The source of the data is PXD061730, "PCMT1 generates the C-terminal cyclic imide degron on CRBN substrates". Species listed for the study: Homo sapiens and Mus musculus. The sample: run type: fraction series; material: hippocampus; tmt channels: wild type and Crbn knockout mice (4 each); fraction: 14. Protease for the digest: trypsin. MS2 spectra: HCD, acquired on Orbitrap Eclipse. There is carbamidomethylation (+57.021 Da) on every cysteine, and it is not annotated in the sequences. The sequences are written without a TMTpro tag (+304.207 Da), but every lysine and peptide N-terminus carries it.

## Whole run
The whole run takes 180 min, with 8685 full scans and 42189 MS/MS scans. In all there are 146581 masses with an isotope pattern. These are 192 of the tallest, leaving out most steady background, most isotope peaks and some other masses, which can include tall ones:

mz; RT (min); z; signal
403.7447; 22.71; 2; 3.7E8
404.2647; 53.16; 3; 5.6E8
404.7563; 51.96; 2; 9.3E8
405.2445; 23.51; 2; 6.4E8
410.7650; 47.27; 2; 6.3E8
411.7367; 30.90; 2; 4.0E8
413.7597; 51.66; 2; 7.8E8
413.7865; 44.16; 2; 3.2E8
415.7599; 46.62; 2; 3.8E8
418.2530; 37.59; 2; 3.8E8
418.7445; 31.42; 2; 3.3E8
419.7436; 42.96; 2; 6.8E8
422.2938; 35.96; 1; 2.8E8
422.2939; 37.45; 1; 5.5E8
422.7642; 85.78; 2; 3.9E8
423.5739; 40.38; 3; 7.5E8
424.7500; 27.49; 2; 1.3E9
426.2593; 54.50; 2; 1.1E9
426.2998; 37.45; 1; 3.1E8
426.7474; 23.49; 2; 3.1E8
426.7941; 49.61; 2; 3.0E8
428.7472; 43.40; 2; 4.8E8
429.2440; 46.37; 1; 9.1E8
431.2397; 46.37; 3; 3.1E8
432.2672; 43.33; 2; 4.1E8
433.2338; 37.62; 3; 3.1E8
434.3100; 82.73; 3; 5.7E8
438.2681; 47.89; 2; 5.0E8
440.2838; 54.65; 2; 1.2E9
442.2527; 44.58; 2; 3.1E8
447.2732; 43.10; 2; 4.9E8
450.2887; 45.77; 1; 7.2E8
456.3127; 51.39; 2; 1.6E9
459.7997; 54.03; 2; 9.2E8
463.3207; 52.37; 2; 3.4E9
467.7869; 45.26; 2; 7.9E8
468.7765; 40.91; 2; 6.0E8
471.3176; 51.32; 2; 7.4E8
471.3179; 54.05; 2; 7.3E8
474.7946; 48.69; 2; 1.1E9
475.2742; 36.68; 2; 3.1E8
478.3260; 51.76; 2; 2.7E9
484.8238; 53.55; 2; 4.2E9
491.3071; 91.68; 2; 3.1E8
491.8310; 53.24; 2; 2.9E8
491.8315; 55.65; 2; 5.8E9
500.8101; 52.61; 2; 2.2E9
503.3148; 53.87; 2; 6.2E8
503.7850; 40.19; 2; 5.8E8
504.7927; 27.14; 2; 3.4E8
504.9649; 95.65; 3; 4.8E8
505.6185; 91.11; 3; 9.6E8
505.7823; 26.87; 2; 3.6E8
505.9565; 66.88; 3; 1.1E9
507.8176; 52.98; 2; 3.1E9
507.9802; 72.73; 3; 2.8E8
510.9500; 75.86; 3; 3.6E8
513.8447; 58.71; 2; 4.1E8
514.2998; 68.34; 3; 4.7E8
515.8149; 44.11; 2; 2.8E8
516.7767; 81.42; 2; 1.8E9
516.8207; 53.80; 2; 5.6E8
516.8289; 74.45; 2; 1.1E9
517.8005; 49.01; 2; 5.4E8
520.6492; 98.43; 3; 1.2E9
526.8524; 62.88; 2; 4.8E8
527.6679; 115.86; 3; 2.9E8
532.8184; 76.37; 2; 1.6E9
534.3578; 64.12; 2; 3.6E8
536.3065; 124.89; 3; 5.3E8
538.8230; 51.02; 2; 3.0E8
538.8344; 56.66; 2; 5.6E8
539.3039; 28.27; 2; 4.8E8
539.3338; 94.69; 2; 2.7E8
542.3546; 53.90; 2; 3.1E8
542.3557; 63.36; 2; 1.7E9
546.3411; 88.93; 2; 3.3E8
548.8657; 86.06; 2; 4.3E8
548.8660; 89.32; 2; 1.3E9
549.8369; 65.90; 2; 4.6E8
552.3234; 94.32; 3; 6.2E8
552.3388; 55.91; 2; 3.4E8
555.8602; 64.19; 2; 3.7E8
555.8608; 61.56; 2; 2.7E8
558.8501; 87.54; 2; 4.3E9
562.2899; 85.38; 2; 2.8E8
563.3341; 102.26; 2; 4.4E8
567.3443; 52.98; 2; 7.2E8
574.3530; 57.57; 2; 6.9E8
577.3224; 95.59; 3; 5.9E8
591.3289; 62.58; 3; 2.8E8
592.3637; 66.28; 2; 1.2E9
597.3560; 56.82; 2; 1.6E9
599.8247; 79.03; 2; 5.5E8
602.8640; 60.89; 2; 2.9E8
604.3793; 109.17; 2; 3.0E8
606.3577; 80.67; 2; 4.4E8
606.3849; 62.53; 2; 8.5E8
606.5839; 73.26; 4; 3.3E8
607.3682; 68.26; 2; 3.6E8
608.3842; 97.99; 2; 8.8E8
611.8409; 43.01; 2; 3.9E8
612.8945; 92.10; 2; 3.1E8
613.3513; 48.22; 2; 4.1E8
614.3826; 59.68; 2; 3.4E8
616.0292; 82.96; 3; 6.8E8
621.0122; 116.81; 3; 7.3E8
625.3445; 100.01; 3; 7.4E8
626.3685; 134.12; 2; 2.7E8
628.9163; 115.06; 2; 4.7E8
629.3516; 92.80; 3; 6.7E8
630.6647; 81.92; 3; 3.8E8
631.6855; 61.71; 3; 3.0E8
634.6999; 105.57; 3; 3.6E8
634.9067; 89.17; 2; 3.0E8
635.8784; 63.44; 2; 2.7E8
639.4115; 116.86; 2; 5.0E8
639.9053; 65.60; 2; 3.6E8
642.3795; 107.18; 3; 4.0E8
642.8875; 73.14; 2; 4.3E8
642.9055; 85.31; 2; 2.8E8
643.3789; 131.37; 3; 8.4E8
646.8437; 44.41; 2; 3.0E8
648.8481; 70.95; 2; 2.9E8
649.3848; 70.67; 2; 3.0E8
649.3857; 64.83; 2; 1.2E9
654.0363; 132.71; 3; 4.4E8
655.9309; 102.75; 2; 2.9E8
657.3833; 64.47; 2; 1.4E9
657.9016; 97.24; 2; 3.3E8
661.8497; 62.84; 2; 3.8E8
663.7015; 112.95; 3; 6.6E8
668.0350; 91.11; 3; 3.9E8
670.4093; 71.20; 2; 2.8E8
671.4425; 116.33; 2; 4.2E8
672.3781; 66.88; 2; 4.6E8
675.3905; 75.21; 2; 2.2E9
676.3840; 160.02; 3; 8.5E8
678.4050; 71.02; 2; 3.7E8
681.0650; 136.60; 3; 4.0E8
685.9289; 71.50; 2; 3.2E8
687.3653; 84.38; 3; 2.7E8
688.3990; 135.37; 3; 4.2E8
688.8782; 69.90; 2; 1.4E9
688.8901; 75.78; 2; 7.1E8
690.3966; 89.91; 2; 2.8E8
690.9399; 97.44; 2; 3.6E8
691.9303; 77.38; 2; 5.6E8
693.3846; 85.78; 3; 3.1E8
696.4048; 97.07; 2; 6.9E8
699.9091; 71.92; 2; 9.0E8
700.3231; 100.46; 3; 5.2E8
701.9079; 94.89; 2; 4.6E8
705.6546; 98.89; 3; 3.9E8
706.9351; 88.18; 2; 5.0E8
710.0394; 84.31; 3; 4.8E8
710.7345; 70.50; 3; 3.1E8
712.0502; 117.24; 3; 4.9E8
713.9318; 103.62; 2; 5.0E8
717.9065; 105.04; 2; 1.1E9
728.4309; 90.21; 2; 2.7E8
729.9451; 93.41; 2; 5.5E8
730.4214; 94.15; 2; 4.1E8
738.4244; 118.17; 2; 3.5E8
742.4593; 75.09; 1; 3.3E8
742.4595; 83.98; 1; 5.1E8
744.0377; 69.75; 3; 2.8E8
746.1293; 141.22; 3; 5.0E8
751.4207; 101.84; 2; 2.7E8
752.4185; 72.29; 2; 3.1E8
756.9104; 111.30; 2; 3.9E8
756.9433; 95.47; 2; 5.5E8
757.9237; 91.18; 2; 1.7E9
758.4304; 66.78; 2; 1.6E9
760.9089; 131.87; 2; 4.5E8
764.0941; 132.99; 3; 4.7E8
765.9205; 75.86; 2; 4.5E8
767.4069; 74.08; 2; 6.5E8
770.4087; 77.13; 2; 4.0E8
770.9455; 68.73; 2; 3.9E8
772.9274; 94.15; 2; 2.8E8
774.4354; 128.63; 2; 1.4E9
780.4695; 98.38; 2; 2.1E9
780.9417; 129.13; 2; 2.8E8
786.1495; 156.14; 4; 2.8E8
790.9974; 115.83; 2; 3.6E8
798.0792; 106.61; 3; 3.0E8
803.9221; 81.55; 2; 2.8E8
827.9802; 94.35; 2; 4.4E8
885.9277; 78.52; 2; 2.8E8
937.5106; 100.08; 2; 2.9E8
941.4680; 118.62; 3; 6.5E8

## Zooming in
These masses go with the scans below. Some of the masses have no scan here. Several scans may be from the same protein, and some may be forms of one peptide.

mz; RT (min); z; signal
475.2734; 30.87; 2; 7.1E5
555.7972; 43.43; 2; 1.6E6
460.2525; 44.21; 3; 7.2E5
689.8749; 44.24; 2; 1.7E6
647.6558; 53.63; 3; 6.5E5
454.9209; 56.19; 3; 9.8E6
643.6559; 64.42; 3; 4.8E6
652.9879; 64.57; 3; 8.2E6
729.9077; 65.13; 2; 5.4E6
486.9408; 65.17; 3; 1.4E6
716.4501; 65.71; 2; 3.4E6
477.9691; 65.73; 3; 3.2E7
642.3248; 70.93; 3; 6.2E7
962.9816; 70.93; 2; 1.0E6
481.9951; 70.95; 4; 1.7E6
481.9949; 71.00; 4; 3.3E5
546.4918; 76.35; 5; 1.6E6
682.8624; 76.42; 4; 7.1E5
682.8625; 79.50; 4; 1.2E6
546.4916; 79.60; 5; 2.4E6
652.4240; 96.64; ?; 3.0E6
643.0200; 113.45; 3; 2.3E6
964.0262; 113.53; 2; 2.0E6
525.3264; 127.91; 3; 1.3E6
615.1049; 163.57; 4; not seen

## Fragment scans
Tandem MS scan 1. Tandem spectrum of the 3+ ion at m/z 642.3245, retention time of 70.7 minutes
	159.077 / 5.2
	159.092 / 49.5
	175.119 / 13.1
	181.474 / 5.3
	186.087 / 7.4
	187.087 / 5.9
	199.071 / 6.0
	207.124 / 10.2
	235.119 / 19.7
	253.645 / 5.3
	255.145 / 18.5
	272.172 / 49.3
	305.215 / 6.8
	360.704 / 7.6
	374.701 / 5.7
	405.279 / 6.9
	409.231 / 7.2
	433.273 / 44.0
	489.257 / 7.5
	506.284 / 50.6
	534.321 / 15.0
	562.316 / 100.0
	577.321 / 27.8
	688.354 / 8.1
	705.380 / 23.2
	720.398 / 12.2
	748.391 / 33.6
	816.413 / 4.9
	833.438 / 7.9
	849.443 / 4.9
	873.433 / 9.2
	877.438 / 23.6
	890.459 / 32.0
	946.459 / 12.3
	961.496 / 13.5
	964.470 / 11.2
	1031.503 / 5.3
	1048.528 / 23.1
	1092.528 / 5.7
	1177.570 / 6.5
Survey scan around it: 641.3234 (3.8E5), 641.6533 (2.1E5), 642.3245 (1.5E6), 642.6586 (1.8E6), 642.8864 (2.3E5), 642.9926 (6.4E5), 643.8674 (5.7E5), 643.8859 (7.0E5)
Putative peptide: QEWESAGQQAPHPR (0.99)
Assignments: 175.119: y(1)+, 272.172: y(2)+, 409.231: y(3)+, 506.284: y(4)+, 253.645: y(4)++, 577.321: y(5)+, 705.380: y(6)+, 833.438: y(7)+, 890.459: y(8)+, 961.496: y(9)+, 1048.528: y(10)+, 1177.570: y(11)+, 433.273: b(1)+, 562.316: b(2)+, 748.391: b(3)+, 877.438: b(4)+, 964.470: b(5)+, 1092.528: b(7)+, 255.145: y(2)-NH3+, 489.257: y(4)-NH3+, 688.354: y(6)-NH3+, 816.413: y(7)-NH3+, 873.433: y(8)-NH3+, 1031.503: y(10)-NH3+, 946.459: b(5)-H2O+, 405.279: a(1)+, 534.321: a(2)+, 720.398: a(3)+, 849.443: a(4)+, 159.077: internal SA, 186.087: internal GQ, 207.124: internal PH-CO, 235.119: internal PH, 159.092: imm. W, 305.215: intact tag

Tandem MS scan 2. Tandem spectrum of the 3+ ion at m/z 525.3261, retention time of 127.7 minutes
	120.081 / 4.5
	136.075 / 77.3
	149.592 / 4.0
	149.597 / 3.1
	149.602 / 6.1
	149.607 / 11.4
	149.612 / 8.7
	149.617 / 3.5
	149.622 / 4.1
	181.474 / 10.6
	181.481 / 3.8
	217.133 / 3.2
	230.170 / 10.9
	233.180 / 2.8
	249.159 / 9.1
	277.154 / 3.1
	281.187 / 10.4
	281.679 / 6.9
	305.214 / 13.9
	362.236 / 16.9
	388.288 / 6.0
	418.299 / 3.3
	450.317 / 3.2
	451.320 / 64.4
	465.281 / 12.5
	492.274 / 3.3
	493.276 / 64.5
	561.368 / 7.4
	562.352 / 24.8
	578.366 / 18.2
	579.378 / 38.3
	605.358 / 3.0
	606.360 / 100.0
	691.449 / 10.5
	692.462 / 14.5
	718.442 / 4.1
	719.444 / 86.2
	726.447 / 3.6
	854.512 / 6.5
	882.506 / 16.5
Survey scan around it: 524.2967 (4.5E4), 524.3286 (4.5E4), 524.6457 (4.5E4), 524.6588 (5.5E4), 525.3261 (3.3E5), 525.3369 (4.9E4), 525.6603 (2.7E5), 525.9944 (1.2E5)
Putative peptide: GMILYLQK (0.99)
Assignments: 451.320: y(1)+, 579.378: y(2)+, 692.462: y(3)+, 362.236: b(1)+, 493.276: b(2)+, 606.360: b(3)+, 719.444: b(4)+, 882.506: b(5)+, 561.368: y(2)-H2O+, 562.352: y(2)-NH3+, 281.679: y(2)-NH3++, 465.281: a(2)+, 578.366: a(3)+, 691.449: a(4)+, 854.512: a(5)+, 249.159: internal LY-CO, 277.154: internal LY, 136.075: imm. Y, 305.214: intact tag

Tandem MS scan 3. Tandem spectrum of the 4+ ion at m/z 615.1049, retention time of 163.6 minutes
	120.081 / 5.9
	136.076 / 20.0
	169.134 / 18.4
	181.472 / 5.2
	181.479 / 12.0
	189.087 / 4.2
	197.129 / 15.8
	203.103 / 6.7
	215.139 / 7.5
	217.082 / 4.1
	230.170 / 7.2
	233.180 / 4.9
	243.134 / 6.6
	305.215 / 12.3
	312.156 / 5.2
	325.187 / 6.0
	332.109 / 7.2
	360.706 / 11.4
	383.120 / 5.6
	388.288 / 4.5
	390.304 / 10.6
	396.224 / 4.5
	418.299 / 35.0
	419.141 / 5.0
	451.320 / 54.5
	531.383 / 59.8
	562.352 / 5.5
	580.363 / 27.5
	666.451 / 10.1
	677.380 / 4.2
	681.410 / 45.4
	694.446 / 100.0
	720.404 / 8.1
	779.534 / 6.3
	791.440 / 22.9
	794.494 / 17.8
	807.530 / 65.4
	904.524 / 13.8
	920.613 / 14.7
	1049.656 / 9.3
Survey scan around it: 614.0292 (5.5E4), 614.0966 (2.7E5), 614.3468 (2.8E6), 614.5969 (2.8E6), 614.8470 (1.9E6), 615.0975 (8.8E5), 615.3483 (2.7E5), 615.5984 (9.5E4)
Putative peptide: LLYLLESTDDPVITEK (0.99)
Assignments: 451.320: y(1)+, 580.363: y(2)+, 681.410: y(3)+, 794.494: y(4)+, 418.299: b(1)+, 531.383: b(2)+, 694.446: b(3)+, 807.530: b(4)+, 920.613: b(5)+, 1049.656: b(6)+, 562.352: y(2)-H2O+, 390.304: a(1)+, 666.451: a(3)+, 779.534: a(4)+, 169.134: internal PV-CO, 189.087: internal ST, 197.129: internal PV, 215.139: internal IT, 217.082: internal ES, 243.134: internal LE, 312.156: internal DPV, 332.109: internal TDD, 419.141: internal STDD, 136.076: imm. Y, 305.215: intact tag

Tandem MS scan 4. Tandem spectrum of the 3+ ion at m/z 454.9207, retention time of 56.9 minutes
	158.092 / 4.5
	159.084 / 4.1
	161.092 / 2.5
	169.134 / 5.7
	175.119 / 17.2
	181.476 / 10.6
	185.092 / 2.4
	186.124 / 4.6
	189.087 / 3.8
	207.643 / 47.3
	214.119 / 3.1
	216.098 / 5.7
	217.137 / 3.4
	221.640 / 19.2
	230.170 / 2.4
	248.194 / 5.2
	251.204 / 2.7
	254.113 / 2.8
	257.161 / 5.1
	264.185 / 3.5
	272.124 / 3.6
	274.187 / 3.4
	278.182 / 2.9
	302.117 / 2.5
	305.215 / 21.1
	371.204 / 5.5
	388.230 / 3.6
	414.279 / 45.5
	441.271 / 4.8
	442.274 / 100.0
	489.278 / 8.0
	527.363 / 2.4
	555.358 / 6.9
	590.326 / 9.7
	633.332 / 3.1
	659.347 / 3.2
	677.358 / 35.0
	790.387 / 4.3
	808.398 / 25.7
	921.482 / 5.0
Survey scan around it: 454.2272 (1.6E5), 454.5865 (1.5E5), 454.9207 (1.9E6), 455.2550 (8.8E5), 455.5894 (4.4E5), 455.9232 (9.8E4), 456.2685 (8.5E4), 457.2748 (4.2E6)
Putative peptide: HIMSTTNVR (0.99)
Assignments: 175.119: y(1)+, 274.187: y(2)+, 388.230: y(3)+, 489.278: y(4)+, 590.326: y(5)+, 677.358: y(6)+, 808.398: y(7)+, 921.482: y(8)+, 442.274: b(1)+, 221.640: b(1)++, 555.358: b(2)+, 278.182: b(2)++, 158.092: y(1)-NH3+, 257.161: y(2)-NH3+, 371.204: y(3)-NH3+, 659.347: y(6)-H2O+, 790.387: y(7)-H2O+, 414.279: a(1)+, 527.363: a(2)+, 161.092: internal ST-CO, 186.124: internal NV-CO, 189.087: internal ST, 214.119: internal NV, 216.098: internal TN, 305.215: intact tag

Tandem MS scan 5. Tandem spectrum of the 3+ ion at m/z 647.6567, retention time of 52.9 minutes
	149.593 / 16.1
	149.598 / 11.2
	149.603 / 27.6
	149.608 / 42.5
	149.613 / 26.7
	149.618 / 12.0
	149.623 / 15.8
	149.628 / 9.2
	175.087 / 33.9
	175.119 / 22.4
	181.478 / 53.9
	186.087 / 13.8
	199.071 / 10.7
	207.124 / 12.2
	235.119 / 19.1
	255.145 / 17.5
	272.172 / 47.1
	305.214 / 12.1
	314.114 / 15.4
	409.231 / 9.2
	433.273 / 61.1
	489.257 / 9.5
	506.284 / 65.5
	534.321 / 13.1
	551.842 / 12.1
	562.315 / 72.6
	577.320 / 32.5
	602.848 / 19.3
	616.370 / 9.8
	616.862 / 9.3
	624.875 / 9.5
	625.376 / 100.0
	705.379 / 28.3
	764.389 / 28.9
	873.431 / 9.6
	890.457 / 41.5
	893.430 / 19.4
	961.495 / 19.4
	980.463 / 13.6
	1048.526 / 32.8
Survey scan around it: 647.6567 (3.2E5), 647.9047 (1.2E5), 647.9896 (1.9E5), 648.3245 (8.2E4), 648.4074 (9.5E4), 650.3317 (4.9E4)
Relative to scan 1, this peptide measures about 16.00 Da heavier. The peaks in common include scan 1's y(2)+, y(3)+, y(4)+, y(5)+, y(6)+, y(8)+, y(9)+ and y(10)+. Shifted by that mass: that scan's b(3)+ to 764.389, b(4)+ to 893.430, b(5)+ to 980.463.
Putative peptide: QEW[+15.9949]ESAGQQAPHPR (0.90)
Assignments: 175.119: y(1)+, 272.172: y(2)+, 409.231: y(3)+, 506.284: y(4)+, 577.320: y(5)+, 705.379: y(6)+, 890.457: y(8)+, 961.495: y(9)+, 1048.526: y(10)+, 433.273: b(1)+, 562.315: b(2)+, 764.389: b(3)+, 893.430: b(4)+, 980.463: b(5)+, 255.145: y(2)-NH3+, 489.257: y(4)-NH3+, 873.431: y(8)-NH3+, 534.321: a(2)+, 186.087: internal GQ, 207.124: internal PH-CO, 235.119: internal PH, 305.214: intact tag

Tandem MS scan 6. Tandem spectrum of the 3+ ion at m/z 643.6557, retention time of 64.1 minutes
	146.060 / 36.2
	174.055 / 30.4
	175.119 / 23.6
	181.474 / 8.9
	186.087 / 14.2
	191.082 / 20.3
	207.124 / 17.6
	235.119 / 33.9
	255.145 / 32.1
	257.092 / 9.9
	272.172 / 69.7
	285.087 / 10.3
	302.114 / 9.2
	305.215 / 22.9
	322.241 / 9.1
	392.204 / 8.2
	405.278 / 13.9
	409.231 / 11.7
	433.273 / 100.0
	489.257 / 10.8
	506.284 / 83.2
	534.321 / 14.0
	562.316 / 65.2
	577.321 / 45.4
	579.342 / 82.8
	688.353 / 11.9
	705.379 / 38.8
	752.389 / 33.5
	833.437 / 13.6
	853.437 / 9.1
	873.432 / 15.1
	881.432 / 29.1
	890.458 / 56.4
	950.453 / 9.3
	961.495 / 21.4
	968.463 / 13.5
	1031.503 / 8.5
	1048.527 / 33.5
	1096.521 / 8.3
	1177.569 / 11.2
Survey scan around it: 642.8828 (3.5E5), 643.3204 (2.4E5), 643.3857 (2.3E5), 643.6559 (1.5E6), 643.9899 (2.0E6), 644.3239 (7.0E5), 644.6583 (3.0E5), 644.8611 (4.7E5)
Compared with scan 1, the neutral mass is about 3.99 Da heavier. Recurring here: that scan's y(4)+, y(5)+, y(6)+, y(7)+, y(8)+, y(9)+, y(10)+ and y(11)+. Shifted by that mass: scan 1's b(3)+ to 752.389, b(4)+ to 881.432, b(5)+ to 968.463, b(7)+ to 1096.521.
Putative peptide: QEW[+3.9949]ESAGQQAPHPR (0.90)
Assignments: 175.119: y(1)+, 272.172: y(2)+, 409.231: y(3)+, 506.284: y(4)+, 577.321: y(5)+, 705.379: y(6)+, 833.437: y(7)+, 890.458: y(8)+, 961.495: y(9)+, 1048.527: y(10)+, 1177.569: y(11)+, 433.273: b(1)+, 562.316: b(2)+, 752.389: b(3)+, 881.432: b(4)+, 968.463: b(5)+, 1096.521: b(7)+, 255.145: y(2)-NH3+, 392.204: y(3)-NH3+, 489.257: y(4)-NH3+, 688.353: y(6)-NH3+, 873.432: y(8)-NH3+, 1031.503: y(10)-NH3+, 950.453: b(5)-H2O+, 405.278: a(1)+, 534.321: a(2)+, 853.437: a(4)+, 186.087: internal GQ, 207.124: internal PH-CO, 235.119: internal PH, 305.215: intact tag

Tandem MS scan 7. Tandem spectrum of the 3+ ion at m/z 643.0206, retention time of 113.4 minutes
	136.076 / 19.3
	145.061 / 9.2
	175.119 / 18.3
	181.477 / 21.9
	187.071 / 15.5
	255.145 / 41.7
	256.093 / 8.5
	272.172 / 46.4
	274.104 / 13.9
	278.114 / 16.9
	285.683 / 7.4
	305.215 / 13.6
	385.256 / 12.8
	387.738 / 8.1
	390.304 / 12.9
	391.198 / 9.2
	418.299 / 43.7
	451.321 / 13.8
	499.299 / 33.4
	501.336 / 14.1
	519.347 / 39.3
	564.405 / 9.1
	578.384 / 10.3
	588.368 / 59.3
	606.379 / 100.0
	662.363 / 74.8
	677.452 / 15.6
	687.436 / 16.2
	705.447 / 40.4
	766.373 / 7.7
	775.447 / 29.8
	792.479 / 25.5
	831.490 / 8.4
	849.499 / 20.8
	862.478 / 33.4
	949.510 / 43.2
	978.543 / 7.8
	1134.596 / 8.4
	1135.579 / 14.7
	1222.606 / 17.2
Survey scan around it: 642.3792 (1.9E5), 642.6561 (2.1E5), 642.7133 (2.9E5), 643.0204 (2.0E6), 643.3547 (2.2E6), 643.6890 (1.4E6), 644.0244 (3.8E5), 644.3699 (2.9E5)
Putative peptide: LTSVSGESSLYNLPR (0.99)
Assignments: 175.119: y(1)+, 272.172: y(2)+, 385.256: y(3)+, 499.299: y(4)+, 662.363: y(5)+, 775.447: y(6)+, 862.478: y(7)+, 949.510: y(8)+, 1135.579: y(10)+, 1222.606: y(11)+, 418.299: b(1)+, 519.347: b(2)+, 606.379: b(3)+, 705.447: b(4)+, 792.479: b(5)+, 849.499: b(6)+, 978.543: b(7)+, 255.145: y(2)-NH3+, 501.336: b(2)-H2O+, 588.368: b(3)-H2O+, 687.436: b(4)-H2O+, 831.490: b(6)-H2O+, 1134.596: b(9)-H2O+, 390.304: a(1)+, 578.384: a(3)+, 677.452: a(4)+, 145.061: internal SG, 187.071: internal GE, 256.093: internal SGE-H2O, 274.104: internal SGE, 278.114: internal YN, 391.198: internal LYN, 136.076: imm. Y, 305.215: intact tag

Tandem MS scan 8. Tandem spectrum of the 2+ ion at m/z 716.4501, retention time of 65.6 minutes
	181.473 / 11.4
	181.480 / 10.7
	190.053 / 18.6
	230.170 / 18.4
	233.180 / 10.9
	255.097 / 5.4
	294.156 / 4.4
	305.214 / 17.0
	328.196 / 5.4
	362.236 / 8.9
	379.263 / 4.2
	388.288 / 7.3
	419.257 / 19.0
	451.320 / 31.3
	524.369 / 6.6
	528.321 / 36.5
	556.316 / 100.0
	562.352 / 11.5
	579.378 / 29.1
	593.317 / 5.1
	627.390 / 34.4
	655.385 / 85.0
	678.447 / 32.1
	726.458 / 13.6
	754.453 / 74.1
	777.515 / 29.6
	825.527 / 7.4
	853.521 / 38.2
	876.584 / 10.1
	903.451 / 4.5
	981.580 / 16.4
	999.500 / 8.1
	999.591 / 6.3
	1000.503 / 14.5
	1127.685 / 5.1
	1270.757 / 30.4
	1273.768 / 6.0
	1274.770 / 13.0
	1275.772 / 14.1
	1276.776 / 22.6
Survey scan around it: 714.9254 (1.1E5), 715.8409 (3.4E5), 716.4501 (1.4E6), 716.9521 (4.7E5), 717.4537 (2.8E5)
Putative peptide: GGHVVVQK (0.99)
Assignments: 451.320: y(1)+, 579.378: y(2)+, 678.447: y(3)+, 777.515: y(4)+, 876.584: y(5)+, 362.236: b(1)+, 419.257: b(2)+, 556.316: b(3)+, 655.385: b(4)+, 328.196: b(4)++, 754.453: b(5)+, 853.521: b(6)+, 981.580: b(7)+, 562.352: y(2)-NH3+, 528.321: a(3)+, 627.390: a(4)+, 726.458: a(5)+, 825.527: a(6)+, 294.156: internal GHV, 305.214: intact tag

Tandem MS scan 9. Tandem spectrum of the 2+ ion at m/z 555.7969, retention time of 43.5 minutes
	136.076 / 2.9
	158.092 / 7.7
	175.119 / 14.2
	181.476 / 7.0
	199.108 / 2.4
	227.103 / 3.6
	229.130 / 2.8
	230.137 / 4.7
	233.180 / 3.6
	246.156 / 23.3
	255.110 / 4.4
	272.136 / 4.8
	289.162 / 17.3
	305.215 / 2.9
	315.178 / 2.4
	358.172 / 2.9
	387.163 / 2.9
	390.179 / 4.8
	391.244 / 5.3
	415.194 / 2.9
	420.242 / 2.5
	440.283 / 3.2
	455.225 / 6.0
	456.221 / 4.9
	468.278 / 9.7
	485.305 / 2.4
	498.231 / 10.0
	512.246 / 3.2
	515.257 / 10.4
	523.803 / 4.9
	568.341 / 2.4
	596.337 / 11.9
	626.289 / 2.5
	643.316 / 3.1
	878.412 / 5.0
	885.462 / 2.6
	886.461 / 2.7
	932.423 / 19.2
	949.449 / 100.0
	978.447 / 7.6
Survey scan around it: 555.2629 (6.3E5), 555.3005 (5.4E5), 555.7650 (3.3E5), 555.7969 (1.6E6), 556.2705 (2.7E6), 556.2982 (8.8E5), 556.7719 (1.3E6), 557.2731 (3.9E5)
Putative peptide: YQPEGGR (0.95)
Assignments: 175.119: y(1)+, 289.162: y(3)+, 515.257: y(5)+, 643.316: y(6)+, 468.278: b(1)+, 596.337: b(2)+, 158.092: y(1)-NH3+, 272.136: y(3)-NH3+, 498.231: y(5)-NH3+, 626.289: y(6)-NH3+, 440.283: a(1)+, 568.341: a(2)+, 136.076: imm. Y, 305.215: intact tag

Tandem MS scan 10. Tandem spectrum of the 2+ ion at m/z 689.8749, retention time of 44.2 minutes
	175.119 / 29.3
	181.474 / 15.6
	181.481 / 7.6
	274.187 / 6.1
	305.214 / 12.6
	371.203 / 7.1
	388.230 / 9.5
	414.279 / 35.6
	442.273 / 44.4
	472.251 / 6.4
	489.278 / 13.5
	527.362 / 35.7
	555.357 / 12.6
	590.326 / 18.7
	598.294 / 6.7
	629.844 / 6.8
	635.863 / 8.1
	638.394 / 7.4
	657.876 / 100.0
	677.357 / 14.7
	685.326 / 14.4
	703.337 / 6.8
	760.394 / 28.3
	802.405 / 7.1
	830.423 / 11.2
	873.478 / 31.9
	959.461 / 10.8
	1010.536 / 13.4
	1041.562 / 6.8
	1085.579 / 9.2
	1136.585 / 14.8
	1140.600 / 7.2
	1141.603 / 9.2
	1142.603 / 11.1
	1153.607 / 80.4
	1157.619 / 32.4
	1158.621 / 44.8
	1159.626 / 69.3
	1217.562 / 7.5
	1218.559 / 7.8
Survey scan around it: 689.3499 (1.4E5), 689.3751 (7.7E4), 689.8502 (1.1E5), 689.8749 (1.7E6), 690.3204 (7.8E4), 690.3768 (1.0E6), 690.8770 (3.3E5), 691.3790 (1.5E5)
Relative to scan 4, this peptide measures about 15.99 Da heavier. Shared peaks include scan 4's b(1)+, b(2)+, y(1)+, y(2)+, y(3)+, y(4)+, y(5)+ and y(6)+.
Putative peptide: HIM[+15.9949]STTNVR (0.99)
Assignments: 175.119: y(1)+, 274.187: y(2)+, 388.230: y(3)+, 489.278: y(4)+, 590.326: y(5)+, 677.357: y(6)+, 442.273: b(1)+, 555.357: b(2)+, 371.203: y(3)-NH3+, 472.251: y(4)-NH3+, 760.394: y(7)-CH4SO+, 873.478: y(8)-CH4SO+, 638.394: b(3)-CH4SO+, 1041.562: b(7)-CH4SO+, 414.279: a(1)+, 527.362: a(2)+, 657.876: precursor-CH4SO++, 305.214: intact tag

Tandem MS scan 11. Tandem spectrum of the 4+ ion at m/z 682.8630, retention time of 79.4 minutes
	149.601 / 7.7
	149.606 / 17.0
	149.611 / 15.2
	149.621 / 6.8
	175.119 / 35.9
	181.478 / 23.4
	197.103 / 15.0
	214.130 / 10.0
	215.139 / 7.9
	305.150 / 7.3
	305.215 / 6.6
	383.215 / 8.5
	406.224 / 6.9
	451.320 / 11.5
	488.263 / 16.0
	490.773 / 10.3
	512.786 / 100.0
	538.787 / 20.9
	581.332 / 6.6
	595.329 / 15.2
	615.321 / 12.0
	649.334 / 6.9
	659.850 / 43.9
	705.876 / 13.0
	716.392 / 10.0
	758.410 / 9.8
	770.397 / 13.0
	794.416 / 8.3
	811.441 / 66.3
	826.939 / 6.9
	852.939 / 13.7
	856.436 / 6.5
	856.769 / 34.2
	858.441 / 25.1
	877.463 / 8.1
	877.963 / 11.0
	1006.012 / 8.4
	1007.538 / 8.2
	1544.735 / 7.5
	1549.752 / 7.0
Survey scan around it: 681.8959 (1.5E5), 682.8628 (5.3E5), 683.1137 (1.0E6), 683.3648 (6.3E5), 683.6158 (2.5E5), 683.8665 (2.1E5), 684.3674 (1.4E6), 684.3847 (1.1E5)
Putative peptide: RQEGAETLELSADGRPVTTHTR (0.90)
Assignments: 175.119: y(1)+, 615.321: y(5)+, 811.441: y(7)+, 406.224: y(7)++, 512.786: y(9)++, 649.334: y(12)++, 705.876: y(13)++, 770.397: y(14)++, 826.939: y(15)++, 877.463: y(16)++, 1006.012: y(19)++, 488.263: b(6)++, 538.787: b(7)++, 595.329: b(8)++, 659.850: b(9)++, 716.392: b(10)++, 852.939: b(13)++, 794.416: y(7)-NH3+, 1007.538: y(9)-NH3+, 758.410: b(4)-NH3+, 214.130: internal GR, 215.139: internal TL, 305.215: intact tag, 877.963: y(16)++ 13C

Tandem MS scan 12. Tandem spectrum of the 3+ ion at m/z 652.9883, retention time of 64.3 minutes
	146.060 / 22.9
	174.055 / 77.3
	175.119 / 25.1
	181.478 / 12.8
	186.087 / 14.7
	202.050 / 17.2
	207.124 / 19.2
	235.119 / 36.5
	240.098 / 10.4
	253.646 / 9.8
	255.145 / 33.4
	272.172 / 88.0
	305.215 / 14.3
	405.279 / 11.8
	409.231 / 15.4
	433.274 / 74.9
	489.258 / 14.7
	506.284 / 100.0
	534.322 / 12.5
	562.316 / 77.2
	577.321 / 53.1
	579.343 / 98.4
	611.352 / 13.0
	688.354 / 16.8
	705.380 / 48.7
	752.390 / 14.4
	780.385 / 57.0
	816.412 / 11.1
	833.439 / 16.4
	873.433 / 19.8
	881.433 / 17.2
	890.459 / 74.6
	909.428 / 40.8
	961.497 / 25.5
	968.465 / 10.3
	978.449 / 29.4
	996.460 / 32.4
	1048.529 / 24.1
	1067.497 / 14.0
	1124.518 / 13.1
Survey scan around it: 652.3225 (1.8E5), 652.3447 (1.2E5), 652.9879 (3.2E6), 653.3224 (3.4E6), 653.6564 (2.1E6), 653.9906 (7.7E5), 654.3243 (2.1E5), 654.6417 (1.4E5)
Relative to scan 1, the neutral mass is about 31.99 Da heavier. Recurring here: that scan's y(4)+, y(4)++, y(5)+, y(6)+, y(7)+, y(8)+, y(9)+ and y(10)+. Shifted by that mass: scan 1's b(3)+ to 780.385, b(4)+ to 909.428, b(5)+ to 996.460, b(7)+ to 1124.518.
Putative peptide: QEW[+31.9898]ESAGQQAPHPR (0.90)
Assignments: 175.119: y(1)+, 272.172: y(2)+, 409.231: y(3)+, 506.284: y(4)+, 253.646: y(4)++, 577.321: y(5)+, 705.380: y(6)+, 833.439: y(7)+, 890.459: y(8)+, 961.497: y(9)+, 1048.529: y(10)+, 433.274: b(1)+, 562.316: b(2)+, 780.385: b(3)+, 909.428: b(4)+, 996.460: b(5)+, 1067.497: b(6)+, 1124.518: b(7)+, 255.145: y(2)-NH3+, 489.258: y(4)-NH3+, 688.354: y(6)-NH3+, 816.412: y(7)-NH3+, 873.433: y(8)-NH3+, 978.449: b(5)-H2O+, 405.279: a(1)+, 534.322: a(2)+, 752.390: a(3)+, 881.433: a(4)+, 968.465: a(5)+, 186.087: internal GQ, 207.124: internal PH-CO, 235.119: internal PH, 305.215: intact tag

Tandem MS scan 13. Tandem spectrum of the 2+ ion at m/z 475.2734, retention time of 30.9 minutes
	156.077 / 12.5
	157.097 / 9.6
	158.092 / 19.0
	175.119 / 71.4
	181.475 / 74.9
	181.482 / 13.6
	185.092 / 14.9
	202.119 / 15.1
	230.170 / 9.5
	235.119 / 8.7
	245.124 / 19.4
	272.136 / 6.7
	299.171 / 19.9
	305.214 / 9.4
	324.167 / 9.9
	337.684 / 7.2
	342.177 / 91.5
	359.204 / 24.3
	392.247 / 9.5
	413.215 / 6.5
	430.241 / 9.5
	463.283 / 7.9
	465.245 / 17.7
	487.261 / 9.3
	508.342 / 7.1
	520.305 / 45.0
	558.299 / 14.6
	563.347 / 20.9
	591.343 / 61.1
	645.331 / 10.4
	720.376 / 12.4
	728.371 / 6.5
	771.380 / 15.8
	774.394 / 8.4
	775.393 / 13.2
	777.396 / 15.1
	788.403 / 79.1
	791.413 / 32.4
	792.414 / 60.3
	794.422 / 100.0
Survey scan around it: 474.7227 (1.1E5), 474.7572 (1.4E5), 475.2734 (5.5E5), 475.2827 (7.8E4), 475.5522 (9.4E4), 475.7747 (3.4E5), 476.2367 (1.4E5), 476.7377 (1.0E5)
Putative peptide: SAGAPSR (0.98)
Assignments: 175.119: y(1)+, 359.204: y(3)+, 430.241: y(4)+, 487.261: y(5)+, 558.299: y(6)+, 392.247: b(1)+, 463.283: b(2)+, 520.305: b(3)+, 591.343: b(4)+, 158.092: y(1)-NH3+, 245.124: y(2)-NH3+, 342.177: y(3)-NH3+, 413.215: y(4)-NH3+, 563.347: a(4)+, 305.214: intact tag

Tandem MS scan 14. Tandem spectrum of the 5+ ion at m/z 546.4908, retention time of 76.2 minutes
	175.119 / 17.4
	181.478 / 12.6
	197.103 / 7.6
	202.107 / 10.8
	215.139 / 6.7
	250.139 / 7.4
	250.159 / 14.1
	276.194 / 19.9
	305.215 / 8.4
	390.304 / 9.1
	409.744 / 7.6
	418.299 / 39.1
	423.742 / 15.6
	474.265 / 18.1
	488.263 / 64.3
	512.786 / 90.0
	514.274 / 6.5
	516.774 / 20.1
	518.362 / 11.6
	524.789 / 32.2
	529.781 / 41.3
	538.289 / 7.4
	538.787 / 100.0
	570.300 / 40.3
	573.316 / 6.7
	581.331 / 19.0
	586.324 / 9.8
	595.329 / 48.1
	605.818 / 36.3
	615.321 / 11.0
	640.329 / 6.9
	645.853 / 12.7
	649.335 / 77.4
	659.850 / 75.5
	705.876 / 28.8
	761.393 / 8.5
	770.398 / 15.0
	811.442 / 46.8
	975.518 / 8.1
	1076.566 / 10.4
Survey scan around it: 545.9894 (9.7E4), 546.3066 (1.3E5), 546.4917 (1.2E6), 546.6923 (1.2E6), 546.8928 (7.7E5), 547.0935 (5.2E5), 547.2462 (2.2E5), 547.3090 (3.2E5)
The same neutral mass as scan 11, at another charge, but 3 min earlier. Shared peaks include scan 11's b(9)++, y(1)+, y(5)+, y(7)+, y(9)++, y(12)++, y(13)++ and y(14)++.
Putative peptide: RQEGAETLELSADGRPVTTHTR (0.99)
Assignments: 175.119: y(1)+, 514.274: y(4)+, 615.321: y(5)+, 811.442: y(7)+, 512.786: y(9)++, 570.300: y(10)++, 605.818: y(11)++, 649.335: y(12)++, 705.876: y(13)++, 770.398: y(14)++, 423.742: b(5)++, 975.518: b(6)+, 488.263: b(6)++, 1076.566: b(7)+, 538.787: b(7)++, 595.329: b(8)++, 659.850: b(9)++, 640.329: y(12)-H2O++, 761.393: y(14)-H2O++, 529.781: b(7)-H2O++, 586.324: b(8)-H2O++, 215.139: internal TL, 305.215: intact tag

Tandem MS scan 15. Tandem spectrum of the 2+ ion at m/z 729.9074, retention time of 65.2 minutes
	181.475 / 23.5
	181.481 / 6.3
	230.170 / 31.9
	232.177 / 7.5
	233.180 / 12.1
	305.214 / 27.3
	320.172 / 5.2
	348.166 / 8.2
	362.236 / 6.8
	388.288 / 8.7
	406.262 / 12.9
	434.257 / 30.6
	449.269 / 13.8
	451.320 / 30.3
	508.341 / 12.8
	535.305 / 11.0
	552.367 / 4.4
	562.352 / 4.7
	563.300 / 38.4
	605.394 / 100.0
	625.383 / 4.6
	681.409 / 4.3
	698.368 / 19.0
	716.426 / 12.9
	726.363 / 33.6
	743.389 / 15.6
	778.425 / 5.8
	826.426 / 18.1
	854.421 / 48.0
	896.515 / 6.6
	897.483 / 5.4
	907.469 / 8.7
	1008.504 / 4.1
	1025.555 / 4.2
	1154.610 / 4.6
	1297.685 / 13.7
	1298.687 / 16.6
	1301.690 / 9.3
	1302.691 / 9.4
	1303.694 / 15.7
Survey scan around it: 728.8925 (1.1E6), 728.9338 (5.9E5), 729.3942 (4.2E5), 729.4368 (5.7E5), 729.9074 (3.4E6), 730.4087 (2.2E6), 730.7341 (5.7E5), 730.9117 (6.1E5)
Putative peptide: EEYQPGK (0.99)
Assignments: 451.320: y(1)+, 508.341: y(2)+, 605.394: y(3)+, 896.515: y(5)+, 1025.555: y(6)+, 434.257: b(1)+, 563.300: b(2)+, 726.363: b(3)+, 854.421: b(4)+, 1008.504: b(6)+, 716.426: y(4)-NH3+, 406.262: a(1)+, 535.305: a(2)+, 698.368: a(3)+, 826.426: a(4)+, 305.214: intact tag

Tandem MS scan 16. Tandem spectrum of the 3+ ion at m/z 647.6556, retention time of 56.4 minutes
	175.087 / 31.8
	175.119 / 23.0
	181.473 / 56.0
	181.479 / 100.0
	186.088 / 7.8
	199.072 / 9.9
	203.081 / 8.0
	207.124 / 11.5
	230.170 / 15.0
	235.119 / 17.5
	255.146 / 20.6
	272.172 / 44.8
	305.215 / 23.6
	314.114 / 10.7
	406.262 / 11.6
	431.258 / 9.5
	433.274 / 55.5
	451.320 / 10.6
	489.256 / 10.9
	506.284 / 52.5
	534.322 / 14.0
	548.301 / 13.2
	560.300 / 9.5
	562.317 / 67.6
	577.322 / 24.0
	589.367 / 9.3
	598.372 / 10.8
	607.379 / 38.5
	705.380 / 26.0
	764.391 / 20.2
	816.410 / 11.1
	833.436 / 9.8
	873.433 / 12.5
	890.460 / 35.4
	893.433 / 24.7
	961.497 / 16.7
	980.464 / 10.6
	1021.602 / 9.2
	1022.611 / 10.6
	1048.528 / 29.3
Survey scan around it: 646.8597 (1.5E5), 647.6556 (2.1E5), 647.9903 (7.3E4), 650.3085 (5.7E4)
The same precursor as scan 5, but 4 min later. The peaks in common include scan 5's y(1)+, y(2)+, y(4)+, y(5)+, y(6)+, y(8)+, y(9)+ and y(10)+.
Putative peptide: QEW[+15.9949]ESAGQQAPHPR (0.90)
Assignments: 175.119: y(1)+, 272.172: y(2)+, 506.284: y(4)+, 577.322: y(5)+, 705.380: y(6)+, 833.436: y(7)+, 890.460: y(8)+, 961.497: y(9)+, 1048.528: y(10)+, 433.274: b(1)+, 562.317: b(2)+, 764.391: b(3)+, 893.433: b(4)+, 980.464: b(5)+, 255.146: y(2)-NH3+, 489.256: y(4)-NH3+, 560.300: y(5)-NH3+, 816.410: y(7)-NH3+, 873.433: y(8)-NH3+, 534.322: a(2)+, 186.088: internal GQ, 207.124: internal PH-CO, 235.119: internal PH, 305.215: intact tag

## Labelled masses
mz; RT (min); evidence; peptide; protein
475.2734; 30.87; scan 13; SAGAPSR; a variant or close relative of Dbnl
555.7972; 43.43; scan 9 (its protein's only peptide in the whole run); YQPEGGR; Mpz (rests on one peptide)
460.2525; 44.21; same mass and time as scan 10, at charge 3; HIM[+15.9949]STTNVR; Slc17a7
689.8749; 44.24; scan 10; HIM[+15.9949]STTNVR; Slc17a7
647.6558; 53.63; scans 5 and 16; QEW[+15.9949]ESAGQQAPHPR; Dbnl
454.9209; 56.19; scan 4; HIMSTTNVR; Slc17a7
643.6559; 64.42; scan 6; QEW[+3.9949]ESAGQQAPHPR; Dbnl
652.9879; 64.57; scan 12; QEW[+31.9898]ESAGQQAPHPR; Dbnl
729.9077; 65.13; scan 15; EEYQPGK; Psd
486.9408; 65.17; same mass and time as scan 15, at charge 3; EEYQPGK; Psd
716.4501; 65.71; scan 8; GGHVVVQK; Slc17a7
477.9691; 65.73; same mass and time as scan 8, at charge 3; GGHVVVQK; Slc17a7
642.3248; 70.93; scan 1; QEWESAGQQAPHPR; Dbnl
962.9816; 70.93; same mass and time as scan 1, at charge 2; QEWESAGQQAPHPR; Dbnl
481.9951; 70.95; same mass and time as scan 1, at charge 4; QEWESAGQQAPHPR; Dbnl
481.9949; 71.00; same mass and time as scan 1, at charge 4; QEWESAGQQAPHPR; Dbnl
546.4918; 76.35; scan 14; RQEGAETLELSADGRPVTTHTR; Slc17a7
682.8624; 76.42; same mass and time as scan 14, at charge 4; RQEGAETLELSADGRPVTTHTR; Slc17a7
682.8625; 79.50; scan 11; RQEGAETLELSADGRPVTTHTR; Slc17a7
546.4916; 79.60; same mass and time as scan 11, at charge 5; RQEGAETLELSADGRPVTTHTR; Slc17a7
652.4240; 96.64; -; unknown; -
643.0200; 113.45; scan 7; LTSVSGESSLYNLPR; Gab1
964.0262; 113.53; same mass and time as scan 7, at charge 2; LTSVSGESSLYNLPR; Gab1
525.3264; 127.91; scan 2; GMILYLQK; Psd
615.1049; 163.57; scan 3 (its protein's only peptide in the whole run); LLYLLESTDDPVITEK; Armc10 (rests on one peptide)

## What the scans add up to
- Scans 1, 5, 6, 12, 13 and 16: 2 peptides of Drebrin-like protein (Dbnl, Q62418) or of its close relatives.
- Scans 2 and 15: 2 peptides of PH and SEC7 domain-containing protein 1 (Psd, Q5DTT2). These scans cover residues 792-806 of its 1024 residues.
- Scans 4, 8, 10, 11 and 14: 3 peptides of Vesicular glutamate transporter 1 (Slc17a7, Q3TXX4). These scans cover residues 26-47, 99-106 and 369-377 of its 560 residues.